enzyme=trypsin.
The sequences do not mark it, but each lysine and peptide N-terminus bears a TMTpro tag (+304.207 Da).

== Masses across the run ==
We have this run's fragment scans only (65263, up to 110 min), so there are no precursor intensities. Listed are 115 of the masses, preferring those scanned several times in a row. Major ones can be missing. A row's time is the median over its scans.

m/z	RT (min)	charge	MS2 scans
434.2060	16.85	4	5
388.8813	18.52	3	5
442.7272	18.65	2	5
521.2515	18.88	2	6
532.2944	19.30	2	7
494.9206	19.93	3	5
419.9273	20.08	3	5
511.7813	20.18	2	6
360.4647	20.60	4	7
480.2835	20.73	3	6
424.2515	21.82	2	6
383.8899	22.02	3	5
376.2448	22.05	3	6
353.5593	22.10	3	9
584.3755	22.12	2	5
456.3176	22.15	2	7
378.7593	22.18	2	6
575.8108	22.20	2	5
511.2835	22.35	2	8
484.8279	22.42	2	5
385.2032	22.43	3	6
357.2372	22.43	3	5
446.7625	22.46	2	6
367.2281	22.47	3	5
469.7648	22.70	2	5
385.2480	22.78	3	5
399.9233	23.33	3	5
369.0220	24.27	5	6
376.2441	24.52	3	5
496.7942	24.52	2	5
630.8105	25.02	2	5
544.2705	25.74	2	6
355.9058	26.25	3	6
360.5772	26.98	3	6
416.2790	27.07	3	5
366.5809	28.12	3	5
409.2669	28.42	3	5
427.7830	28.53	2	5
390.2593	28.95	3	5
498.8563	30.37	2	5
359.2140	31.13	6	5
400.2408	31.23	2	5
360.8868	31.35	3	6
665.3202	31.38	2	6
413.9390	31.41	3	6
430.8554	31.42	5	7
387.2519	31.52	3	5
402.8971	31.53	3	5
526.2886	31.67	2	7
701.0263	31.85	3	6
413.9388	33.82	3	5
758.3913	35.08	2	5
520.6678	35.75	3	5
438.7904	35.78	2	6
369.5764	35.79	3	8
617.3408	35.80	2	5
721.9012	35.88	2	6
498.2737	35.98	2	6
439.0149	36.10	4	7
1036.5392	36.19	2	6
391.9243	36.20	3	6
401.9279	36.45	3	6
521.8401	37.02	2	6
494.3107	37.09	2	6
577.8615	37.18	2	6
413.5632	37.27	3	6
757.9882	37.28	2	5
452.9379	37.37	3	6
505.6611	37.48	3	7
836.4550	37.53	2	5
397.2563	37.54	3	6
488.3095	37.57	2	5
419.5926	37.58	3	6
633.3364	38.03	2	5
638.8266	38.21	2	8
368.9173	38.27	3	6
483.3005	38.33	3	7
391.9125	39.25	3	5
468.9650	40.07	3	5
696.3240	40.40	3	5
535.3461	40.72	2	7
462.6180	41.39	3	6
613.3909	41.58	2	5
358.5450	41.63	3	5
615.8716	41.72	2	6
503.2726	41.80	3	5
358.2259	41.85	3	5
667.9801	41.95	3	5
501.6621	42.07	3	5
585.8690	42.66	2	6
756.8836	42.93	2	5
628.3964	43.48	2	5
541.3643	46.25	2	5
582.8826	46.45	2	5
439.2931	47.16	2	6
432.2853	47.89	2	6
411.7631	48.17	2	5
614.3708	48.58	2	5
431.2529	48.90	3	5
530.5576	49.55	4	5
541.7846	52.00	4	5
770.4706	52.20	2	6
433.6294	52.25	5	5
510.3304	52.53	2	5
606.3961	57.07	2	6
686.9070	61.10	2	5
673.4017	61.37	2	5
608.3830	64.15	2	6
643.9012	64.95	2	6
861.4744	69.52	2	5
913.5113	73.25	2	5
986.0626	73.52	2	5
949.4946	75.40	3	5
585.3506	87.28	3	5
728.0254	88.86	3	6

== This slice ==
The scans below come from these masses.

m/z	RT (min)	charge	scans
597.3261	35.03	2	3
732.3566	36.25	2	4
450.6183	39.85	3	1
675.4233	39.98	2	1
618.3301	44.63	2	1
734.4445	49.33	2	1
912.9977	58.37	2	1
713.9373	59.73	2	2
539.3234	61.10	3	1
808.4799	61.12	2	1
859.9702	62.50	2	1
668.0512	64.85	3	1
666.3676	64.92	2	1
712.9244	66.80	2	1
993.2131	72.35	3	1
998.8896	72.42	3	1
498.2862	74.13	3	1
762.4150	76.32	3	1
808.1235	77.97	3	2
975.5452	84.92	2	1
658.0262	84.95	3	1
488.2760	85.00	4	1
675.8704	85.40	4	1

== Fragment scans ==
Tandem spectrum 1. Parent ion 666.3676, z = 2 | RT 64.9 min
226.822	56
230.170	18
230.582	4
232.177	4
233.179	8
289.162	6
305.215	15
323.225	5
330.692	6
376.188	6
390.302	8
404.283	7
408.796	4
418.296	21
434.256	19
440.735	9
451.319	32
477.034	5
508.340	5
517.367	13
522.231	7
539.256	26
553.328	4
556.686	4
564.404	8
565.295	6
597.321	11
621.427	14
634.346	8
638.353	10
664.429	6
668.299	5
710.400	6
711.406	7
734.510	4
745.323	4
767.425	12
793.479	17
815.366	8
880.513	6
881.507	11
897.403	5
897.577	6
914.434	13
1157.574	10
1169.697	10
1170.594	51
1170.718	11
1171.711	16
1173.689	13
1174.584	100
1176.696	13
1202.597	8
Fragment ions: 289.162: y2 +NR; 376.188: y3 +S; 539.256: y4 +Y; 668.299: y5 +E; 815.366: y6 +F; 914.434: y7 +V; 418.296: b1 +I; 517.367: b2 +V; 664.429: b3 +F; 793.479: b4 +E; 522.231: y4-NH3; 897.403: y7-NH3; 390.302: a1; 305.215: tag ion
Leading candidate: IVFEYSNR
Conf.: almost certain, 99%

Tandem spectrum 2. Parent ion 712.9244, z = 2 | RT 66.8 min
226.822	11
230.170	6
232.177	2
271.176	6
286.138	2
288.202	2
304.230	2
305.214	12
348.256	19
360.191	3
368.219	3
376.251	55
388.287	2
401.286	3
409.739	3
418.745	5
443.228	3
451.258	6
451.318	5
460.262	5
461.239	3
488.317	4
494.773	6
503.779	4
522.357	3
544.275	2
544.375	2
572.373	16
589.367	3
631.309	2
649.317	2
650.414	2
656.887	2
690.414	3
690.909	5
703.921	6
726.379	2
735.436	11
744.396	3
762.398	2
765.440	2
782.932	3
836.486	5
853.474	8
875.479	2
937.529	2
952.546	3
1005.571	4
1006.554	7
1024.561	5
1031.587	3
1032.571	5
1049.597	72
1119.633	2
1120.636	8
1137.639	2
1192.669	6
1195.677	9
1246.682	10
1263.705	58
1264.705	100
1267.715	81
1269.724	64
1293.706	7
Fragment ions: 288.202: y2 +LR; 401.286: y3 +L; 488.317: y4 +S; 589.367: y5 +T; 690.414: y6 +T; 853.474: y7 +Y; 952.546: y8 +V; 1049.597: y9 +P; 376.251: b1 +A; 572.373: b3 +PV; 735.436: b4 +Y; 836.486: b5 +T; 937.529: b6 +T; 1024.561: b7 +S; 1137.639: b8 +L; 271.176: y2-NH3; 1031.587: y9-H2O; 1032.571: y9-NH3; 1006.554: b7-H2O; 1119.633: b8-H2O; 348.256: a1; 544.375: a3; 703.921: precursor-H2O^2; 360.191: int PVY; 461.239: int PVYT; 649.317: int PVYTTS; 305.214: tag ion
Leading candidate: APVYTTSLLR
Conf.: almost certain, 99%

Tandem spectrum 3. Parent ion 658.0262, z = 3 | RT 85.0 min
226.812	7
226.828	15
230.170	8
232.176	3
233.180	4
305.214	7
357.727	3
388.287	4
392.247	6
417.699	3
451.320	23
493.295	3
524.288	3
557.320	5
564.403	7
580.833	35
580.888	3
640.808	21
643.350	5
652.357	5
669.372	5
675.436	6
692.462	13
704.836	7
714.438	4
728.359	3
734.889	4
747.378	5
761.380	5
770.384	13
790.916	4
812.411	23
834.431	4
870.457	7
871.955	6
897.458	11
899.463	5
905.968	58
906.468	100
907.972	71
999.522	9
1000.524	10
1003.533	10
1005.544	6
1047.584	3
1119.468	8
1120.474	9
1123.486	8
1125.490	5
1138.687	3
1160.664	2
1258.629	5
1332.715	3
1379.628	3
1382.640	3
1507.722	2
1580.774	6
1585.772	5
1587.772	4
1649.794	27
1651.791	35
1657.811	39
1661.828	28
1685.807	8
Fragment ions: -
Leading candidate: no reliable match

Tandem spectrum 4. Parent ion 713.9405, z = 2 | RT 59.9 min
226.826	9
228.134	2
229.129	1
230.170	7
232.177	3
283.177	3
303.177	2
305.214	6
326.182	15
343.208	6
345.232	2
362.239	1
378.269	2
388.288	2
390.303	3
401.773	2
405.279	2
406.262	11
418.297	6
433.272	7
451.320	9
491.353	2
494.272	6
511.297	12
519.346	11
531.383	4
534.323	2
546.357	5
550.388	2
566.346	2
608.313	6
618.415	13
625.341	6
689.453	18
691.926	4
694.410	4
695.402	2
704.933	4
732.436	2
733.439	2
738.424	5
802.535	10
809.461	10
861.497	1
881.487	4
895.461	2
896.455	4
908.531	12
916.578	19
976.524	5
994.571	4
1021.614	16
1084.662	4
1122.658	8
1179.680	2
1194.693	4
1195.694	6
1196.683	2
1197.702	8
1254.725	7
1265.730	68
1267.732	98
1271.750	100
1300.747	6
Fragment ions: 343.208: y3 +PAR; 511.297: y5 +PA; 625.341: y6 +N; 738.424: y7 +L; 809.461: y8 +A; 908.531: y9 +V; 1021.614: y10 +I; 406.262: b1 +T; 519.346: b2 +I; 618.415: b3 +V; 689.453: b4 +A; 802.535: b5 +L; 916.578: b6 +N; 1084.662: b8 +PA; 229.129: y2-NH3; 326.182: y3-NH3; 494.272: y5-NH3; 608.313: y6-NH3; 378.269: a1; 491.353: a2; 704.933: precursor-H2O^2; 305.214: tag ion
Leading candidate: TIVALNPAPAR
Conf.: almost certain, 99%

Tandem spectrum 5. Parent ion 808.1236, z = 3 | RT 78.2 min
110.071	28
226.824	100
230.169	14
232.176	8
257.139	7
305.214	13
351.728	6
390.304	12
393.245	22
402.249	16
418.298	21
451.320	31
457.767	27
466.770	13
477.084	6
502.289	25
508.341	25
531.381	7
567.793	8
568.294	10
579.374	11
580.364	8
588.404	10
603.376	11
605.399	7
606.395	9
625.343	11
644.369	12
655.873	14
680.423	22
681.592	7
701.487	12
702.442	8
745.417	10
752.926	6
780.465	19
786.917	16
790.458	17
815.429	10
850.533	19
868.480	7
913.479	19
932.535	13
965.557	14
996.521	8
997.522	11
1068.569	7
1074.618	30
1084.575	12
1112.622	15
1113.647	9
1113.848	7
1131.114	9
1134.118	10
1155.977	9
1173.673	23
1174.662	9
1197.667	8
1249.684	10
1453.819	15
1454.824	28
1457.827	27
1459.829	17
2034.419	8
Fragment ions: 451.320: y1 +K; 508.341: y2 +G; 579.374: y3 +A; 680.423: y4 +T; 850.533: y6 +GI; 965.557: y7 +D; 1112.622: y8 +F; 1249.684: y9 +H; 625.343: y9^2; 603.376: b3 +ALN; 702.442: b4 +V; 932.535: b6 +TE; 1074.618: b8 +AA; 1173.673: b9 +V; 655.873: b10^2 +H; 786.917: b12^2 +FD; 815.429: b13^2 +G; 913.479: b15-H2O^2; 110.071: H immonium; 305.214: tag ion
Leading candidate: ALNVTEAAVHFDGITAGK
Conf.: almost certain, 98%

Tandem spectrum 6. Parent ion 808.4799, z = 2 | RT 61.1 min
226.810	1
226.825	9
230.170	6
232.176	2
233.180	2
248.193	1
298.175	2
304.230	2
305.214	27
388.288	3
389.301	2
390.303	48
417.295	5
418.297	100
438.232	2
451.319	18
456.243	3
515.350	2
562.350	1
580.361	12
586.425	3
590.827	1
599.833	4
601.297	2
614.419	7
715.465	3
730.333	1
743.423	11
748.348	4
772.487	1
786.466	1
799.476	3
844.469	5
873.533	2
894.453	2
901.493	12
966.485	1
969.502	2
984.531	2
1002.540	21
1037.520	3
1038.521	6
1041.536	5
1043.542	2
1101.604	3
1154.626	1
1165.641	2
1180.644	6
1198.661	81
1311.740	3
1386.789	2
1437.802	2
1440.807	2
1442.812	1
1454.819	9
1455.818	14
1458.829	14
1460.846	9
Fragment ions: 451.319: y1 +K; 580.361: y2 +E; 743.423: y3 +Y; 844.469: y4 +T; 901.493: y5 +G; 1002.540: y6 +T; 1101.604: y7 +V; 1198.661: y8 +P; 599.833: y8^2; 418.297: b1 +I; 515.350: b2 +P; 614.419: b3 +V; 715.465: b4 +T; 772.487: b5 +G; 873.533: b6 +T; 1165.641: b8 +YE; 562.350: y2-H2O; 984.531: y6-H2O; 1180.644: y8-H2O; 590.827: y8-H2O^2; 390.303: a1; 586.425: a3; 799.476: precursor-H2O^2; 298.175: int PVT; 456.243: int PVTGT; 305.214: tag ion
Leading candidate: IPVTGTYEK
Conf.: almost certain, 99%

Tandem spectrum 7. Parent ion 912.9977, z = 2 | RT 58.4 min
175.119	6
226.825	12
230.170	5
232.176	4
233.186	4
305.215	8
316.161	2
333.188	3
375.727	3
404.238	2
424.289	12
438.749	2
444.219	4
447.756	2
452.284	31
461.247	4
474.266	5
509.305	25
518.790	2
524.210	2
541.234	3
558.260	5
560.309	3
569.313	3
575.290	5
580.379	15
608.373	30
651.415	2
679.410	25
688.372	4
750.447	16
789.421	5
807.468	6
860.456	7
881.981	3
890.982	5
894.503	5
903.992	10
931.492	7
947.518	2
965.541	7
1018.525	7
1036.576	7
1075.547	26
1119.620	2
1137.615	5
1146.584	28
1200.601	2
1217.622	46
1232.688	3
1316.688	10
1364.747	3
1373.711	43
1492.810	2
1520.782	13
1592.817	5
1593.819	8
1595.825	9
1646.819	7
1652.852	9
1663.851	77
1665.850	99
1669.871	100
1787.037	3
Fragment ions: 175.119: y1 +R; 333.188: y3 +GT; 461.247: y4 +Q; 575.290: y5 +N; 688.372: y6 +L; 789.421: y7 +T; 860.456: y8 +A; 931.492: y9 +A; 1018.525: y10 +S; 1075.547: y11 +G; 1146.584: y12 +A; 1217.622: y13 +A; 1316.688: y14 +V; 1373.711: y15 +G; 452.284: b1 +F; 509.305: b2 +G; 608.373: b3 +V; 679.410: b4 +A; 750.447: b5 +A; 807.468: b6 +G; 894.503: b7 +S; 965.541: b8 +A; 1036.576: b9 +A; 1137.615: b10 +T; 1364.747: b12 +LN; 1492.810: b13 +Q; 316.161: y3-NH3; 444.219: y4-NH3; 558.260: y5-NH3; 1200.601: y13-NH3; 947.518: b8-H2O; 1119.620: b10-H2O; 1232.688: b11-H2O; 424.289: a1; 580.379: a3; 651.415: a4; 903.992: precursor-H2O^2; 305.215: tag ion
Leading candidate: FGVAAGSAATLNQGTR
Conf.: almost certain, 99%

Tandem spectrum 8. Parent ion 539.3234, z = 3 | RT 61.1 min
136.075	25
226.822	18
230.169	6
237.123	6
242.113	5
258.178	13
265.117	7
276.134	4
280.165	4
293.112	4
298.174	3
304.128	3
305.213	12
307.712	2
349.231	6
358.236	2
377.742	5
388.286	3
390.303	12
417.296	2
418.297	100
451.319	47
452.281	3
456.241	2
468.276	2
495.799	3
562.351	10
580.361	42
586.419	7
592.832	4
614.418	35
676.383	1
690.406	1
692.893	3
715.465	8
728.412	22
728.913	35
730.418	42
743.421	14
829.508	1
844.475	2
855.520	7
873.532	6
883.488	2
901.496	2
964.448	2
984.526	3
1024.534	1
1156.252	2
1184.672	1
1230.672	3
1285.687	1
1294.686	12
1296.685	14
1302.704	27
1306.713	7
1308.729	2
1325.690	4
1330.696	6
The same neutral mass as scan 6, in a different charge state and at about the same time. Shared peaks include that scan's b3, b4, b6, y1, y2, y3, y4 and y5.
Fragment ions: 451.319: y1 +K; 580.361: y2 +E; 743.421: y3 +Y; 844.475: y4 +T; 901.496: y5 +G; 418.297: b1 +I; 614.418: b3 +PV; 715.465: b4 +T; 873.532: b6 +GT; 562.351: y2-H2O; 883.488: y5-H2O; 984.526: y6-H2O; 855.520: b6-H2O; 390.303: a1; 586.419: a3; 237.123: int TY-CO; 265.117: int TY; 280.165: int PVT-H2O; 293.112: int YE; 298.174: int PVT; 456.241: int PVTGT; 136.075: Y immonium; 305.213: tag ion
Leading candidate: IPVTGTYEK
Conf.: almost certain, 99%

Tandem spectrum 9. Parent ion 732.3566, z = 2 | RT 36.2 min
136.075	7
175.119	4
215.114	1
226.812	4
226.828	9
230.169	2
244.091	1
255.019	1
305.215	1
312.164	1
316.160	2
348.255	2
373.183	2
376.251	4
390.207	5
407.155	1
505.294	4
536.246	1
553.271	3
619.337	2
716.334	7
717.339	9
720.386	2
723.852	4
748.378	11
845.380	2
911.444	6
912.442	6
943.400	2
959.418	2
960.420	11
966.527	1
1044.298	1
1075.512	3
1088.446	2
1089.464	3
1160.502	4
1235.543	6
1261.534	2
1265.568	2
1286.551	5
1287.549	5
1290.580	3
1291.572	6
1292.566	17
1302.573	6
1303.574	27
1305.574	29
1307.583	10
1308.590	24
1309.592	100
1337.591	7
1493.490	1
Fragment ions: 175.119: y1 +R; 390.207: y4 +GTG; 553.271: y5 +Y; 716.334: y6 +Y; 845.380: y7 +Q[Deamidated]; 959.418: y8 +N; 376.251: b1 +A; 505.294: b2 +E; 619.337: b3 +N; 748.378: b4 +Q[Deamidated]; 911.444: b5 +Y; 215.114: y2-NH3; 316.160: y3-NH3; 373.183: y4-NH3; 536.246: y5-NH3; 348.255: a1; 720.386: a4; 723.852: precursor-NH3^2; 136.075: Y immonium; 305.215: tag ion; 912.442: b5+i
Leading candidate: AENQ[Deamidated]YYGTGR
Conf.: almost certain, 99%

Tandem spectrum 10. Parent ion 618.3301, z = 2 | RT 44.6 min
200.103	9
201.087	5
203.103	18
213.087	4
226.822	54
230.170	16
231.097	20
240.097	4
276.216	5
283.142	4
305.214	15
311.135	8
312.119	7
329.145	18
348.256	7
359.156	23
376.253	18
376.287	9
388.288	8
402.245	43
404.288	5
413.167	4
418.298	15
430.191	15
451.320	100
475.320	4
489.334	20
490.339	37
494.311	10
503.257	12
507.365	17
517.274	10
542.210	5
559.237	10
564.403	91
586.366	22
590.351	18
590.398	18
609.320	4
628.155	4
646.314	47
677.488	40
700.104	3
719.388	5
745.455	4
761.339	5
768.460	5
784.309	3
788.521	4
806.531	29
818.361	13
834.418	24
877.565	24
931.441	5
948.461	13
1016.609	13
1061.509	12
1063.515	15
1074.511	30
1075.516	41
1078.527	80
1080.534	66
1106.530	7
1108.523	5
Fragment ions: 402.245: y3 +NLR; 517.274: y4 +D; 646.314: y5 +E; 761.339: y6 +D; 818.361: y7 +G; 418.298: b1 +I; 475.320: b2 +G; 590.351: b3 +D; 719.388: b4 +E; 834.418: b5 +D; 948.461: b6 +N; 931.441: b6-NH3; 609.320: precursor-H2O^2; 305.214: tag ion
Leading candidate: IGDEDNLR
Conf.: almost certain, 99%

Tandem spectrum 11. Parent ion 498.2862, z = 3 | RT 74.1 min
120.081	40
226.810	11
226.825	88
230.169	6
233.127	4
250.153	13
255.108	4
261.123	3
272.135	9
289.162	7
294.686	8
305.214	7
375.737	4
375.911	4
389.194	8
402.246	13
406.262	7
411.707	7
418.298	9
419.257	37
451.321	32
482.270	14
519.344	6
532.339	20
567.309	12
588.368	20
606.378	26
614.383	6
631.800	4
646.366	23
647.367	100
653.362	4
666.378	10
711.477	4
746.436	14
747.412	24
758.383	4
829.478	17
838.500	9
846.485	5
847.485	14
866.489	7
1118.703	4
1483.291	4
Fragment ions: 289.162: y2 +NR; 402.246: y3 +L; 250.153: y4^2 +P; 646.366: y5 +F; 747.412: y6 +T; 846.485: y7 +V; 419.257: b1 +N; 532.339: b2 +L; 647.367: b3 +D; 746.436: b4 +V; 847.485: b5 +T; 272.135: y2-NH3; 482.270: y4-NH3; 829.478: b5-H2O; 120.081: F immonium; 305.214: tag ion
Leading candidate: NLDVTFPLNR
Conf.: almost certain, 99%

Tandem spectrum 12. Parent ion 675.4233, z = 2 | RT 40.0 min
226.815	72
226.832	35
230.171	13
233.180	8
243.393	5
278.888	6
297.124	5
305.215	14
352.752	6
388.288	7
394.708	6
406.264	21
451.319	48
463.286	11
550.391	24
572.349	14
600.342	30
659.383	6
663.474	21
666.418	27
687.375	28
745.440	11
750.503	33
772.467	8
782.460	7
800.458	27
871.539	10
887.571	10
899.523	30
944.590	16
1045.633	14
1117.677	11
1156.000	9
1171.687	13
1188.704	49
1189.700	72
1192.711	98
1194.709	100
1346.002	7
Fragment ions: 451.319: y1 +K; 550.391: y2 +V; 663.474: y3 +L; 750.503: y4 +S; 887.571: y5 +H; 944.590: y6 +G; 406.264: b1 +T; 463.286: b2 +G; 600.342: b3 +H; 687.375: b4 +S; 800.458: b5 +L; 899.523: b6 +V; 782.460: b5-H2O; 572.349: a3; 659.383: a4; 772.467: a5; 871.539: a6; 666.418: precursor-H2O^2; 305.215: tag ion
Leading candidate: TGHSLVK
Conf.: almost certain, 99%

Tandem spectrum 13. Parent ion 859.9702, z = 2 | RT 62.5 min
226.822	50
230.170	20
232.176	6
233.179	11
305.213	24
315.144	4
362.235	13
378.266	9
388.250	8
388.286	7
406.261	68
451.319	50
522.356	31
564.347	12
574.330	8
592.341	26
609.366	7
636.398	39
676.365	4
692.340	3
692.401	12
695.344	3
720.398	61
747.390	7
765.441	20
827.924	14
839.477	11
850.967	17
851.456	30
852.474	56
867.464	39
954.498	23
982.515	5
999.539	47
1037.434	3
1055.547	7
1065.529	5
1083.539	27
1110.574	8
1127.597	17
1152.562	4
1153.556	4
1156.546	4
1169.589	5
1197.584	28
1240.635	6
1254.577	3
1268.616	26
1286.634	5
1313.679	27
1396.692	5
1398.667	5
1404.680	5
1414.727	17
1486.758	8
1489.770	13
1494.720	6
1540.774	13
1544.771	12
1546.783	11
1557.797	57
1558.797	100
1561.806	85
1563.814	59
Fragment ions: 451.319: y1 +K; 522.356: y2 +A; 636.398: y3 +N; 765.441: y4 +E; 852.474: y5 +S; 999.539: y6 +F; 1127.597: y7 +Q; 1313.679: y8 +W; 406.261: b1 +T; 592.341: b2 +W; 720.398: b3 +Q; 867.464: b4 +F; 954.498: b5 +S; 1083.539: b6 +E; 1197.584: b7 +N; 1268.616: b8 +A; 982.515: y6-NH3; 1110.574: y7-NH3; 574.330: b2-H2O; 1065.529: b6-H2O; 378.266: a1; 564.347: a2; 692.401: a3; 839.477: a4; 1055.547: a6; 1169.589: a7; 850.967: precursor-H2O^2; 851.456: precursor-NH3^2; 315.144: int WQ; 305.213: tag ion
Leading candidate: TWQFSENAK
Conf.: almost certain, 99%

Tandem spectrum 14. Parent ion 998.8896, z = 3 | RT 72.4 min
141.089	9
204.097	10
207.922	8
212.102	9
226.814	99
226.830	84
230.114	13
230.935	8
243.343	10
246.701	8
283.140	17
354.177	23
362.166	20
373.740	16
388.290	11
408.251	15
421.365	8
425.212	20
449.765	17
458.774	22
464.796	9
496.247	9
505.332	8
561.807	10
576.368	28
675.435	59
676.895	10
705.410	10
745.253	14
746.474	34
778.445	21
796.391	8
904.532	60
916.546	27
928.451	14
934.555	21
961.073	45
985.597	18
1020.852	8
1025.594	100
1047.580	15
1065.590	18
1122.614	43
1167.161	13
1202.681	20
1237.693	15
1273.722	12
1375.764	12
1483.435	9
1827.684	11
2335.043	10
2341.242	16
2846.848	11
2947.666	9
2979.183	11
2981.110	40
Fragment ions: 204.097: y2 +AN; 362.166: y4 +TG; 505.332: b2 +SI; 576.368: b3 +A; 675.435: b4 +V; 746.474: b5 +A; 934.555: b7 +ST; 1065.590: b8 +M; 1122.614: b9 +G; 1375.764: b12 +PGV; 904.532: b13^2 +K; 961.073: b14^2 +I; 1025.594: b15^2 +E; 916.546: b7-H2O; 1047.580: b8-H2O; 212.102: int GPG; 230.114: int ATG
Leading candidate: SIAVASTMGPGVKIEP[Oxidation]NAAAAATGAN with an M+1 precursor
Conf.: highly likely, 90%

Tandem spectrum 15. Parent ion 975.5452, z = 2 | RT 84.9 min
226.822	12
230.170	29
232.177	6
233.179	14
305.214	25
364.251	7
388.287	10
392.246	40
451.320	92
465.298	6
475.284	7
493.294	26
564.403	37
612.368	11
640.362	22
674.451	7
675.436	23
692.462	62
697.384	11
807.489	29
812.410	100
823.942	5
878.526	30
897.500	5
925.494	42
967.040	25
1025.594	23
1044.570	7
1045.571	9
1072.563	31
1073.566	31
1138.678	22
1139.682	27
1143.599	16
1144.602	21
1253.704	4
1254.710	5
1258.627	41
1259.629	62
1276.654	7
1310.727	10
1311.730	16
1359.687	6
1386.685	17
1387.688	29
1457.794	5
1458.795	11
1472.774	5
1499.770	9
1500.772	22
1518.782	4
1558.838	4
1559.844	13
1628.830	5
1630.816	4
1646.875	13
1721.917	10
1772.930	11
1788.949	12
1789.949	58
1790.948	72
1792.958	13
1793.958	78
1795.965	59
Fragment ions: 451.320: y1 +K; 564.403: y2 +L; 692.462: y3 +Q; 807.489: y4 +D; 878.526: y5 +A; 1025.594: y6 +F; 1138.678: y7 +L; 1253.704: y8 +D; 1310.727: y9 +G; 1457.794: y10 +F; 1558.838: y11 +T; 392.246: b1 +S; 493.294: b2 +T; 640.362: b3 +F; 697.384: b4 +G; 812.410: b5 +D; 925.494: b6 +L; 1072.563: b7 +F; 1143.599: b8 +A; 1258.627: b9 +D; 1386.685: b10 +Q; 1499.770: b11 +L; 674.451: y3-H2O; 675.436: y3-NH3; 475.284: b2-H2O; 364.251: a1; 465.298: a2; 612.368: a3; 897.500: a6; 1044.570: a7; 967.040: precursor-NH3^2; 305.214: tag ion; 1045.571: a7+i; 1073.566: b7+i; 1139.682: y7+i; 1144.602: b8+i; 1254.710: y8+i; 1259.629: b9+i
Leading candidate: STFGDLFADQLK
Conf.: almost certain, 99%

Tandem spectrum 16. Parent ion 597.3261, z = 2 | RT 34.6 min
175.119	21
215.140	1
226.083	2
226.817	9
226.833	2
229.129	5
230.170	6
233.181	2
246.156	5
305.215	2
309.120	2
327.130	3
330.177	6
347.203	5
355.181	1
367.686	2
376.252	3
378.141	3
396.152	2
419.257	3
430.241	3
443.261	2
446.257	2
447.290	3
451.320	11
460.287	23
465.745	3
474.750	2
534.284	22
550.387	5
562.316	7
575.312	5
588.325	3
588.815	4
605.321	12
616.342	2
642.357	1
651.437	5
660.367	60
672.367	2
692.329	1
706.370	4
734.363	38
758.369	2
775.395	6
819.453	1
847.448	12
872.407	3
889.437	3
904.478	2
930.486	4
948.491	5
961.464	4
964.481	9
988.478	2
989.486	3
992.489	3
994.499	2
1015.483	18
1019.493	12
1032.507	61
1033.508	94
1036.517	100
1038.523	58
Fragment ions: 175.119: y1 +R; 246.156: y2 +A; 347.203: y3 +T; 460.287: y4 +L; 660.367: y6 +AE; 775.395: y7 +D; 419.257: b1 +N; 534.284: b2 +D; 605.321: b3 +A; 734.363: b4 +E; 847.448: b5 +L; 948.491: b6 +T; 229.129: y2-NH3; 330.177: y3-NH3; 443.261: y4-NH3; 642.357: y6-H2O; 758.369: y7-NH3; 930.486: b6-H2O; 706.370: a4; 819.453: a5; 588.325: precursor-H2O^2; 588.815: precursor-NH3^2; 305.215: tag ion
Leading candidate: NDAELTAR
Conf.: almost certain, 99%

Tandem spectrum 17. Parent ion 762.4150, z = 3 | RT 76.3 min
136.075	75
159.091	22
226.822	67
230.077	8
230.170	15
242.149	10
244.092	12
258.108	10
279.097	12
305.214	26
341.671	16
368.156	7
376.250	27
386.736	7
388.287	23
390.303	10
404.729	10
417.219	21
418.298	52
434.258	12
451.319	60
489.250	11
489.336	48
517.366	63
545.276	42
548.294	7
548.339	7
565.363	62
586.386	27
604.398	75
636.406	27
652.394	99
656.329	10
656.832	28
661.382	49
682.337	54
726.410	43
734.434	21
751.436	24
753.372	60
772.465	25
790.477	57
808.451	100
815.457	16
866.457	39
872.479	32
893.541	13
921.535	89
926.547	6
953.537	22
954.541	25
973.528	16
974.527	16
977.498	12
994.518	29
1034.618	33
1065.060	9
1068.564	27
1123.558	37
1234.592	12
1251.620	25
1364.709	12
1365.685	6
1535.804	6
Fragment ions: 417.219: y3 +NQR; 545.276: y4 +Q; 682.337: y5 +H; 341.671: y5^2; 753.372: y6 +A; 866.457: y7 +L; 994.518: y8 +Q; 1123.558: y9 +E; 1251.620: y10 +Q; 1364.709: y11 +L; 376.250: b1 +A; 489.336: b2 +L; 636.406: b3 +F; 751.436: b4 +N[Deamidated]; 808.451: b5 +G; 921.535: b6 +L; 1034.618: b7 +L; 977.498: y8-NH3; 489.250: y8-NH3^2; 1234.592: y10-NH3; 893.541: a6; 305.214: tag ion
Leading candidate: ALFN[Deamidated]GLLQEQLAHQNQR
Conf.: almost certain, 99%

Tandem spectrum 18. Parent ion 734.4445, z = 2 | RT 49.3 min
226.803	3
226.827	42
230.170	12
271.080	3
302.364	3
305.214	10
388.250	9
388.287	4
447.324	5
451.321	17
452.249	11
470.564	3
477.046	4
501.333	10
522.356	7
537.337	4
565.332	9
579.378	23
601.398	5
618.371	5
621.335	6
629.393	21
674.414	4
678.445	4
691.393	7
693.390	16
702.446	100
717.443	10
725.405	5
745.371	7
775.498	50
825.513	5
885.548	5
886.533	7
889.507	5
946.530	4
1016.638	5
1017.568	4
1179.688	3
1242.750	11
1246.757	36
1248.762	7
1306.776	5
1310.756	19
Fragment ions: 451.321: y1 +K; 522.356: y2 +A; 579.378: y3 +G; 678.445: y4 +V; 775.498: y5 +P; 388.250: y5^2; 1016.638: y7 +IQ; 452.249: b1 +M[Oxidation]; 565.332: b2 +I; 693.390: b3 +Q; 889.507: b5 +PV; 946.530: b6 +G; 1017.568: b7 +A; 886.533: y6-NH3; 501.333: b2-CH4SO; 629.393: b3-CH4SO; 825.513: b5-CH4SO; 537.337: a2; 702.446: precursor-CH4SO^2; 305.214: tag ion
Leading candidate: M[Oxidation]IQPVGAK
Conf.: almost certain, 99%

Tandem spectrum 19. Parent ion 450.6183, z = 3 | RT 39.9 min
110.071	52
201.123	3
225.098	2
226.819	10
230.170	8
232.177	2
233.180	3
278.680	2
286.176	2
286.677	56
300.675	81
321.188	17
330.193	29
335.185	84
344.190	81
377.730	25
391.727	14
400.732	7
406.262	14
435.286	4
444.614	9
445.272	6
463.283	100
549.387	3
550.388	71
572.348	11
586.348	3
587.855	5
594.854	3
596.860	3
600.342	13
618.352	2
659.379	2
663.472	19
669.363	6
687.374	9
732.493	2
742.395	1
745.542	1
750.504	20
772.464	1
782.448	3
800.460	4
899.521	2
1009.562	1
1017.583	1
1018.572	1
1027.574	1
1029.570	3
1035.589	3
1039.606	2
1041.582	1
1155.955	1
The same neutral mass as scan 12, at another charge and at about the same time. The peaks in common include scan 12's b2, b3, b4, b5, b6, y2, y3 and y4.
Fragment ions: 550.388: y2 +VK; 663.472: y3 +L; 750.504: y4 +S; 406.262: b1 +T; 463.283: b2 +G; 600.342: b3 +H; 300.675: b3^2; 687.374: b4 +S; 344.190: b4^2; 800.460: b5 +L; 400.732: b5^2; 899.521: b6 +V; 732.493: y4-H2O; 445.272: b2-H2O; 669.363: b4-H2O; 335.185: b4-H2O^2; 782.448: b5-H2O; 391.727: b5-H2O^2; 435.286: a2; 572.348: a3; 659.379: a4; 772.464: a5; 444.614: precursor-H2O^3; 201.123: int SL; 225.098: int HS; 110.071: H immonium
Leading candidate: TGHSLVK
Conf.: almost certain, 99%

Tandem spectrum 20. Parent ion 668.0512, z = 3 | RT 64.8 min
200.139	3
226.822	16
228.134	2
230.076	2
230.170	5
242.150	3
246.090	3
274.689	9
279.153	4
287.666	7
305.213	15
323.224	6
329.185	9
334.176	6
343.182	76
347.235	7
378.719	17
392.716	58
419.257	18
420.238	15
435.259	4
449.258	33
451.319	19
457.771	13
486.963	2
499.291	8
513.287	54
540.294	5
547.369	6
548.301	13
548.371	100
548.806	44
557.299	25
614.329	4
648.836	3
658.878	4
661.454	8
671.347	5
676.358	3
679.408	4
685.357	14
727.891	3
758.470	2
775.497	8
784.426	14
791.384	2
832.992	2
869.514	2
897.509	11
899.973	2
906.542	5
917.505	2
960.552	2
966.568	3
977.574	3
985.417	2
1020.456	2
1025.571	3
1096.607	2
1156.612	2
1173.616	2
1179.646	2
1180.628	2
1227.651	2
Fragment ions: 451.319: y1 +K; 548.371: y2 +P; 274.689: y2^2; 661.454: y3 +L; 775.497: y4 +N; 906.542: y5 +M; 977.574: y6 +A; 420.238: b1 +N[Deamidated]; 557.299: b2 +H; 279.153: b2^2; 685.357: b3 +Q; 343.182: b3^2; 784.426: b4 +V; 392.716: b4^2; 897.509: b5 +L; 449.258: b5^2; 1025.571: b6 +Q; 513.287: b6^2; 1096.607: b7 +A; 548.806: b7^2; 1227.651: b8 +M; 614.329: b8^2; 671.347: b9^2 +N; 727.891: b10^2 +L; 758.470: y4-NH3; 960.552: y6-NH3; 334.176: b3-H2O^2; 540.294: b7-NH3^2; 869.514: a5; 200.139: int QV-CO; 228.134: int QV; 242.150: int LQ; 246.090: int MN; 305.213: tag ion
Leading candidate: N[Deamidated]HQVLQAMNLPK
Conf.: highly likely, 95%

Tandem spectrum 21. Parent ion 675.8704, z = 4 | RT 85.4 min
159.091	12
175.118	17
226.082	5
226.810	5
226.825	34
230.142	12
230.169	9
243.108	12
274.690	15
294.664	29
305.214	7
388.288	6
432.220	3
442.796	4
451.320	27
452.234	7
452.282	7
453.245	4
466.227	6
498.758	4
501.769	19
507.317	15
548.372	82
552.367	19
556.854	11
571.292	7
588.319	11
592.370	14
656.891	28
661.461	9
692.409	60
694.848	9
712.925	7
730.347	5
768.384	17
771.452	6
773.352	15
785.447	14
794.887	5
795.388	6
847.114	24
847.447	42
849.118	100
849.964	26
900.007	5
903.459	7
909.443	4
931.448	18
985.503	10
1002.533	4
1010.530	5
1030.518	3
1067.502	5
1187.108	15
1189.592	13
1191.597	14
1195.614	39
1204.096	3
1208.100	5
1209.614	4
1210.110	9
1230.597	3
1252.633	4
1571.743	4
Fragment ions: 175.118: y1 +R; 230.142: y3^2 +QR; 588.319: y4 +E; 294.664: y4^2; 903.459: y7 +LSD; 452.234: y7^2; 1002.533: y8 +V; 501.769: y8^2; 694.848: y11^2 +AWE; 794.887: y13^2 +AE; 452.282: b1 +F; 442.796: b2^2 +K; 507.317: b3^2 +E; 556.854: b4^2 +V; 592.370: b5^2 +A; 656.891: b6^2 +E; 692.409: b7^2 +A; 785.447: b8^2 +W; 849.964: b9^2 +E; 571.292: y4-NH3; 773.352: y6-NH3; 985.503: y8-NH3; 1571.743: y13-NH3; 159.091: W immonium; 305.214: tag ion; 795.388: y13^2+i
Leading candidate: FKEVAEAWEVLSDEQRR
Conf.: almost certain, 99%

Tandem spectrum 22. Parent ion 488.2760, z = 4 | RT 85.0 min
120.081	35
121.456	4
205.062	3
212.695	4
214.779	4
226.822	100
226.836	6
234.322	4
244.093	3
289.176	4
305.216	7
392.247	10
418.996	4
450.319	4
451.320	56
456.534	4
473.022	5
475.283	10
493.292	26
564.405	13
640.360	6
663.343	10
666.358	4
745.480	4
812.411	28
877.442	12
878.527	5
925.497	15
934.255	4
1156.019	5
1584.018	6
The same neutral mass as scan 15, in a different charge state and at about the same time. Shared peaks include that scan's b1, b2, b3, b5, b6, y1, y2 and y5.
Fragment ions: 451.320: y1 +K; 564.405: y2 +L; 878.527: y5 +ADQ; 392.247: b1 +S; 493.292: b2 +T; 640.360: b3 +F; 812.411: b5 +GD; 925.497: b6 +L; 475.283: b2-H2O; 244.093: int DQ; 120.081: F immonium; 305.216: tag ion
Leading candidate: STFGDLFADQLK
Conf.: almost certain, 99%

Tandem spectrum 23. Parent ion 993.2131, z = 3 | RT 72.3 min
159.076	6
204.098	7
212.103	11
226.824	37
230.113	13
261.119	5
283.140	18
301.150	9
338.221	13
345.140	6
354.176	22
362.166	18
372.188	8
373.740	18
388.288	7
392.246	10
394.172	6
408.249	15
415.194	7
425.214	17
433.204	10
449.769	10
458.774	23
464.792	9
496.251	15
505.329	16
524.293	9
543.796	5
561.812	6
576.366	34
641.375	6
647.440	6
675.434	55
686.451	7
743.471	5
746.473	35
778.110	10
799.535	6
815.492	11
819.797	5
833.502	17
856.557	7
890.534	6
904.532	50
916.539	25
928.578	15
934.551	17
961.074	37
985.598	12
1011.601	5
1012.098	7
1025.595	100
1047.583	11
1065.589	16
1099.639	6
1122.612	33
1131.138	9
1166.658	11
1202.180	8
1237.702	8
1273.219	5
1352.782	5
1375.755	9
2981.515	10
Fragment ions: 204.098: y2 +AN; 261.119: y3 +G; 362.166: y4 +T; 433.204: y5 +A; 392.246: b1 +S; 505.329: b2 +I; 576.366: b3 +A; 675.434: b4 +V; 746.473: b5 +A; 833.502: b6 +S; 934.551: b7 +T; 1065.589: b8 +M; 1122.612: b9 +G; 1375.755: b12 +PGV; 904.532: b13^2 +K; 961.074: b14^2 +I; 1025.595: b15^2 +E; 1131.138: b17^2 +PN; 1166.658: b18^2 +A; 1202.180: b19^2 +A; 1237.702: b20^2 +A; 1273.219: b21^2 +A; 345.140: y4-NH3; 415.194: y5-H2O; 815.492: b6-H2O; 916.539: b7-H2O; 1047.583: b8-H2O; 647.440: a4; 159.076: int AS; 212.103: int PN; 230.113: int ATG; 283.140: int PNA; 301.150: int AATG; 354.176: int PNAA; 425.214: int PNAAA; 496.251: int PNAAAA; 686.451: int PGVK; 799.535: int PGVKI; 928.578: int PGVKIE
Leading candidate: SIAVASTMGPGVKIEPNAAAAATGAN
Conf.: almost certain, 99%

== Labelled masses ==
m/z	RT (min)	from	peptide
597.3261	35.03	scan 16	NDAELTAR
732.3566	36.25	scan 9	AENQ[Deamidated]YYGTGR
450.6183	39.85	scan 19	TGHSLVK
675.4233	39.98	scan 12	TGHSLVK
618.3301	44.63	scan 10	IGDEDNLR
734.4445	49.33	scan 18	M[Oxidation]IQPVGAK
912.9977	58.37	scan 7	FGVAAGSAATLNQGTR
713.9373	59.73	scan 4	TIVALNPAPAR
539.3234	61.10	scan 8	IPVTGTYEK
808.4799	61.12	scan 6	IPVTGTYEK
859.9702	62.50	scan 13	TWQFSENAK
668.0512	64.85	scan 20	N[Deamidated]HQVLQAMNLPK
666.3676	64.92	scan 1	IVFEYSNR
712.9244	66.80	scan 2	APVYTTSLLR
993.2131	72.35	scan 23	SIAVASTMGPGVKIEPNAAAAATGAN
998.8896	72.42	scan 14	SIAVASTMGPGVKIEP[Oxidation]NAAAAATGAN with an M+1 precursor
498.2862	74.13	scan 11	NLDVTFPLNR
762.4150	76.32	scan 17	ALFN[Deamidated]GLLQEQLAHQNQR
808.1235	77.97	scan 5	ALNVTEAAVHFDGITAGK
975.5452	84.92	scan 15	STFGDLFADQLK
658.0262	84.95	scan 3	not assigned
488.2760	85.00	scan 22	STFGDLFADQLK
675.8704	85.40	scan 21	FKEVAEAWEVLSDEQRR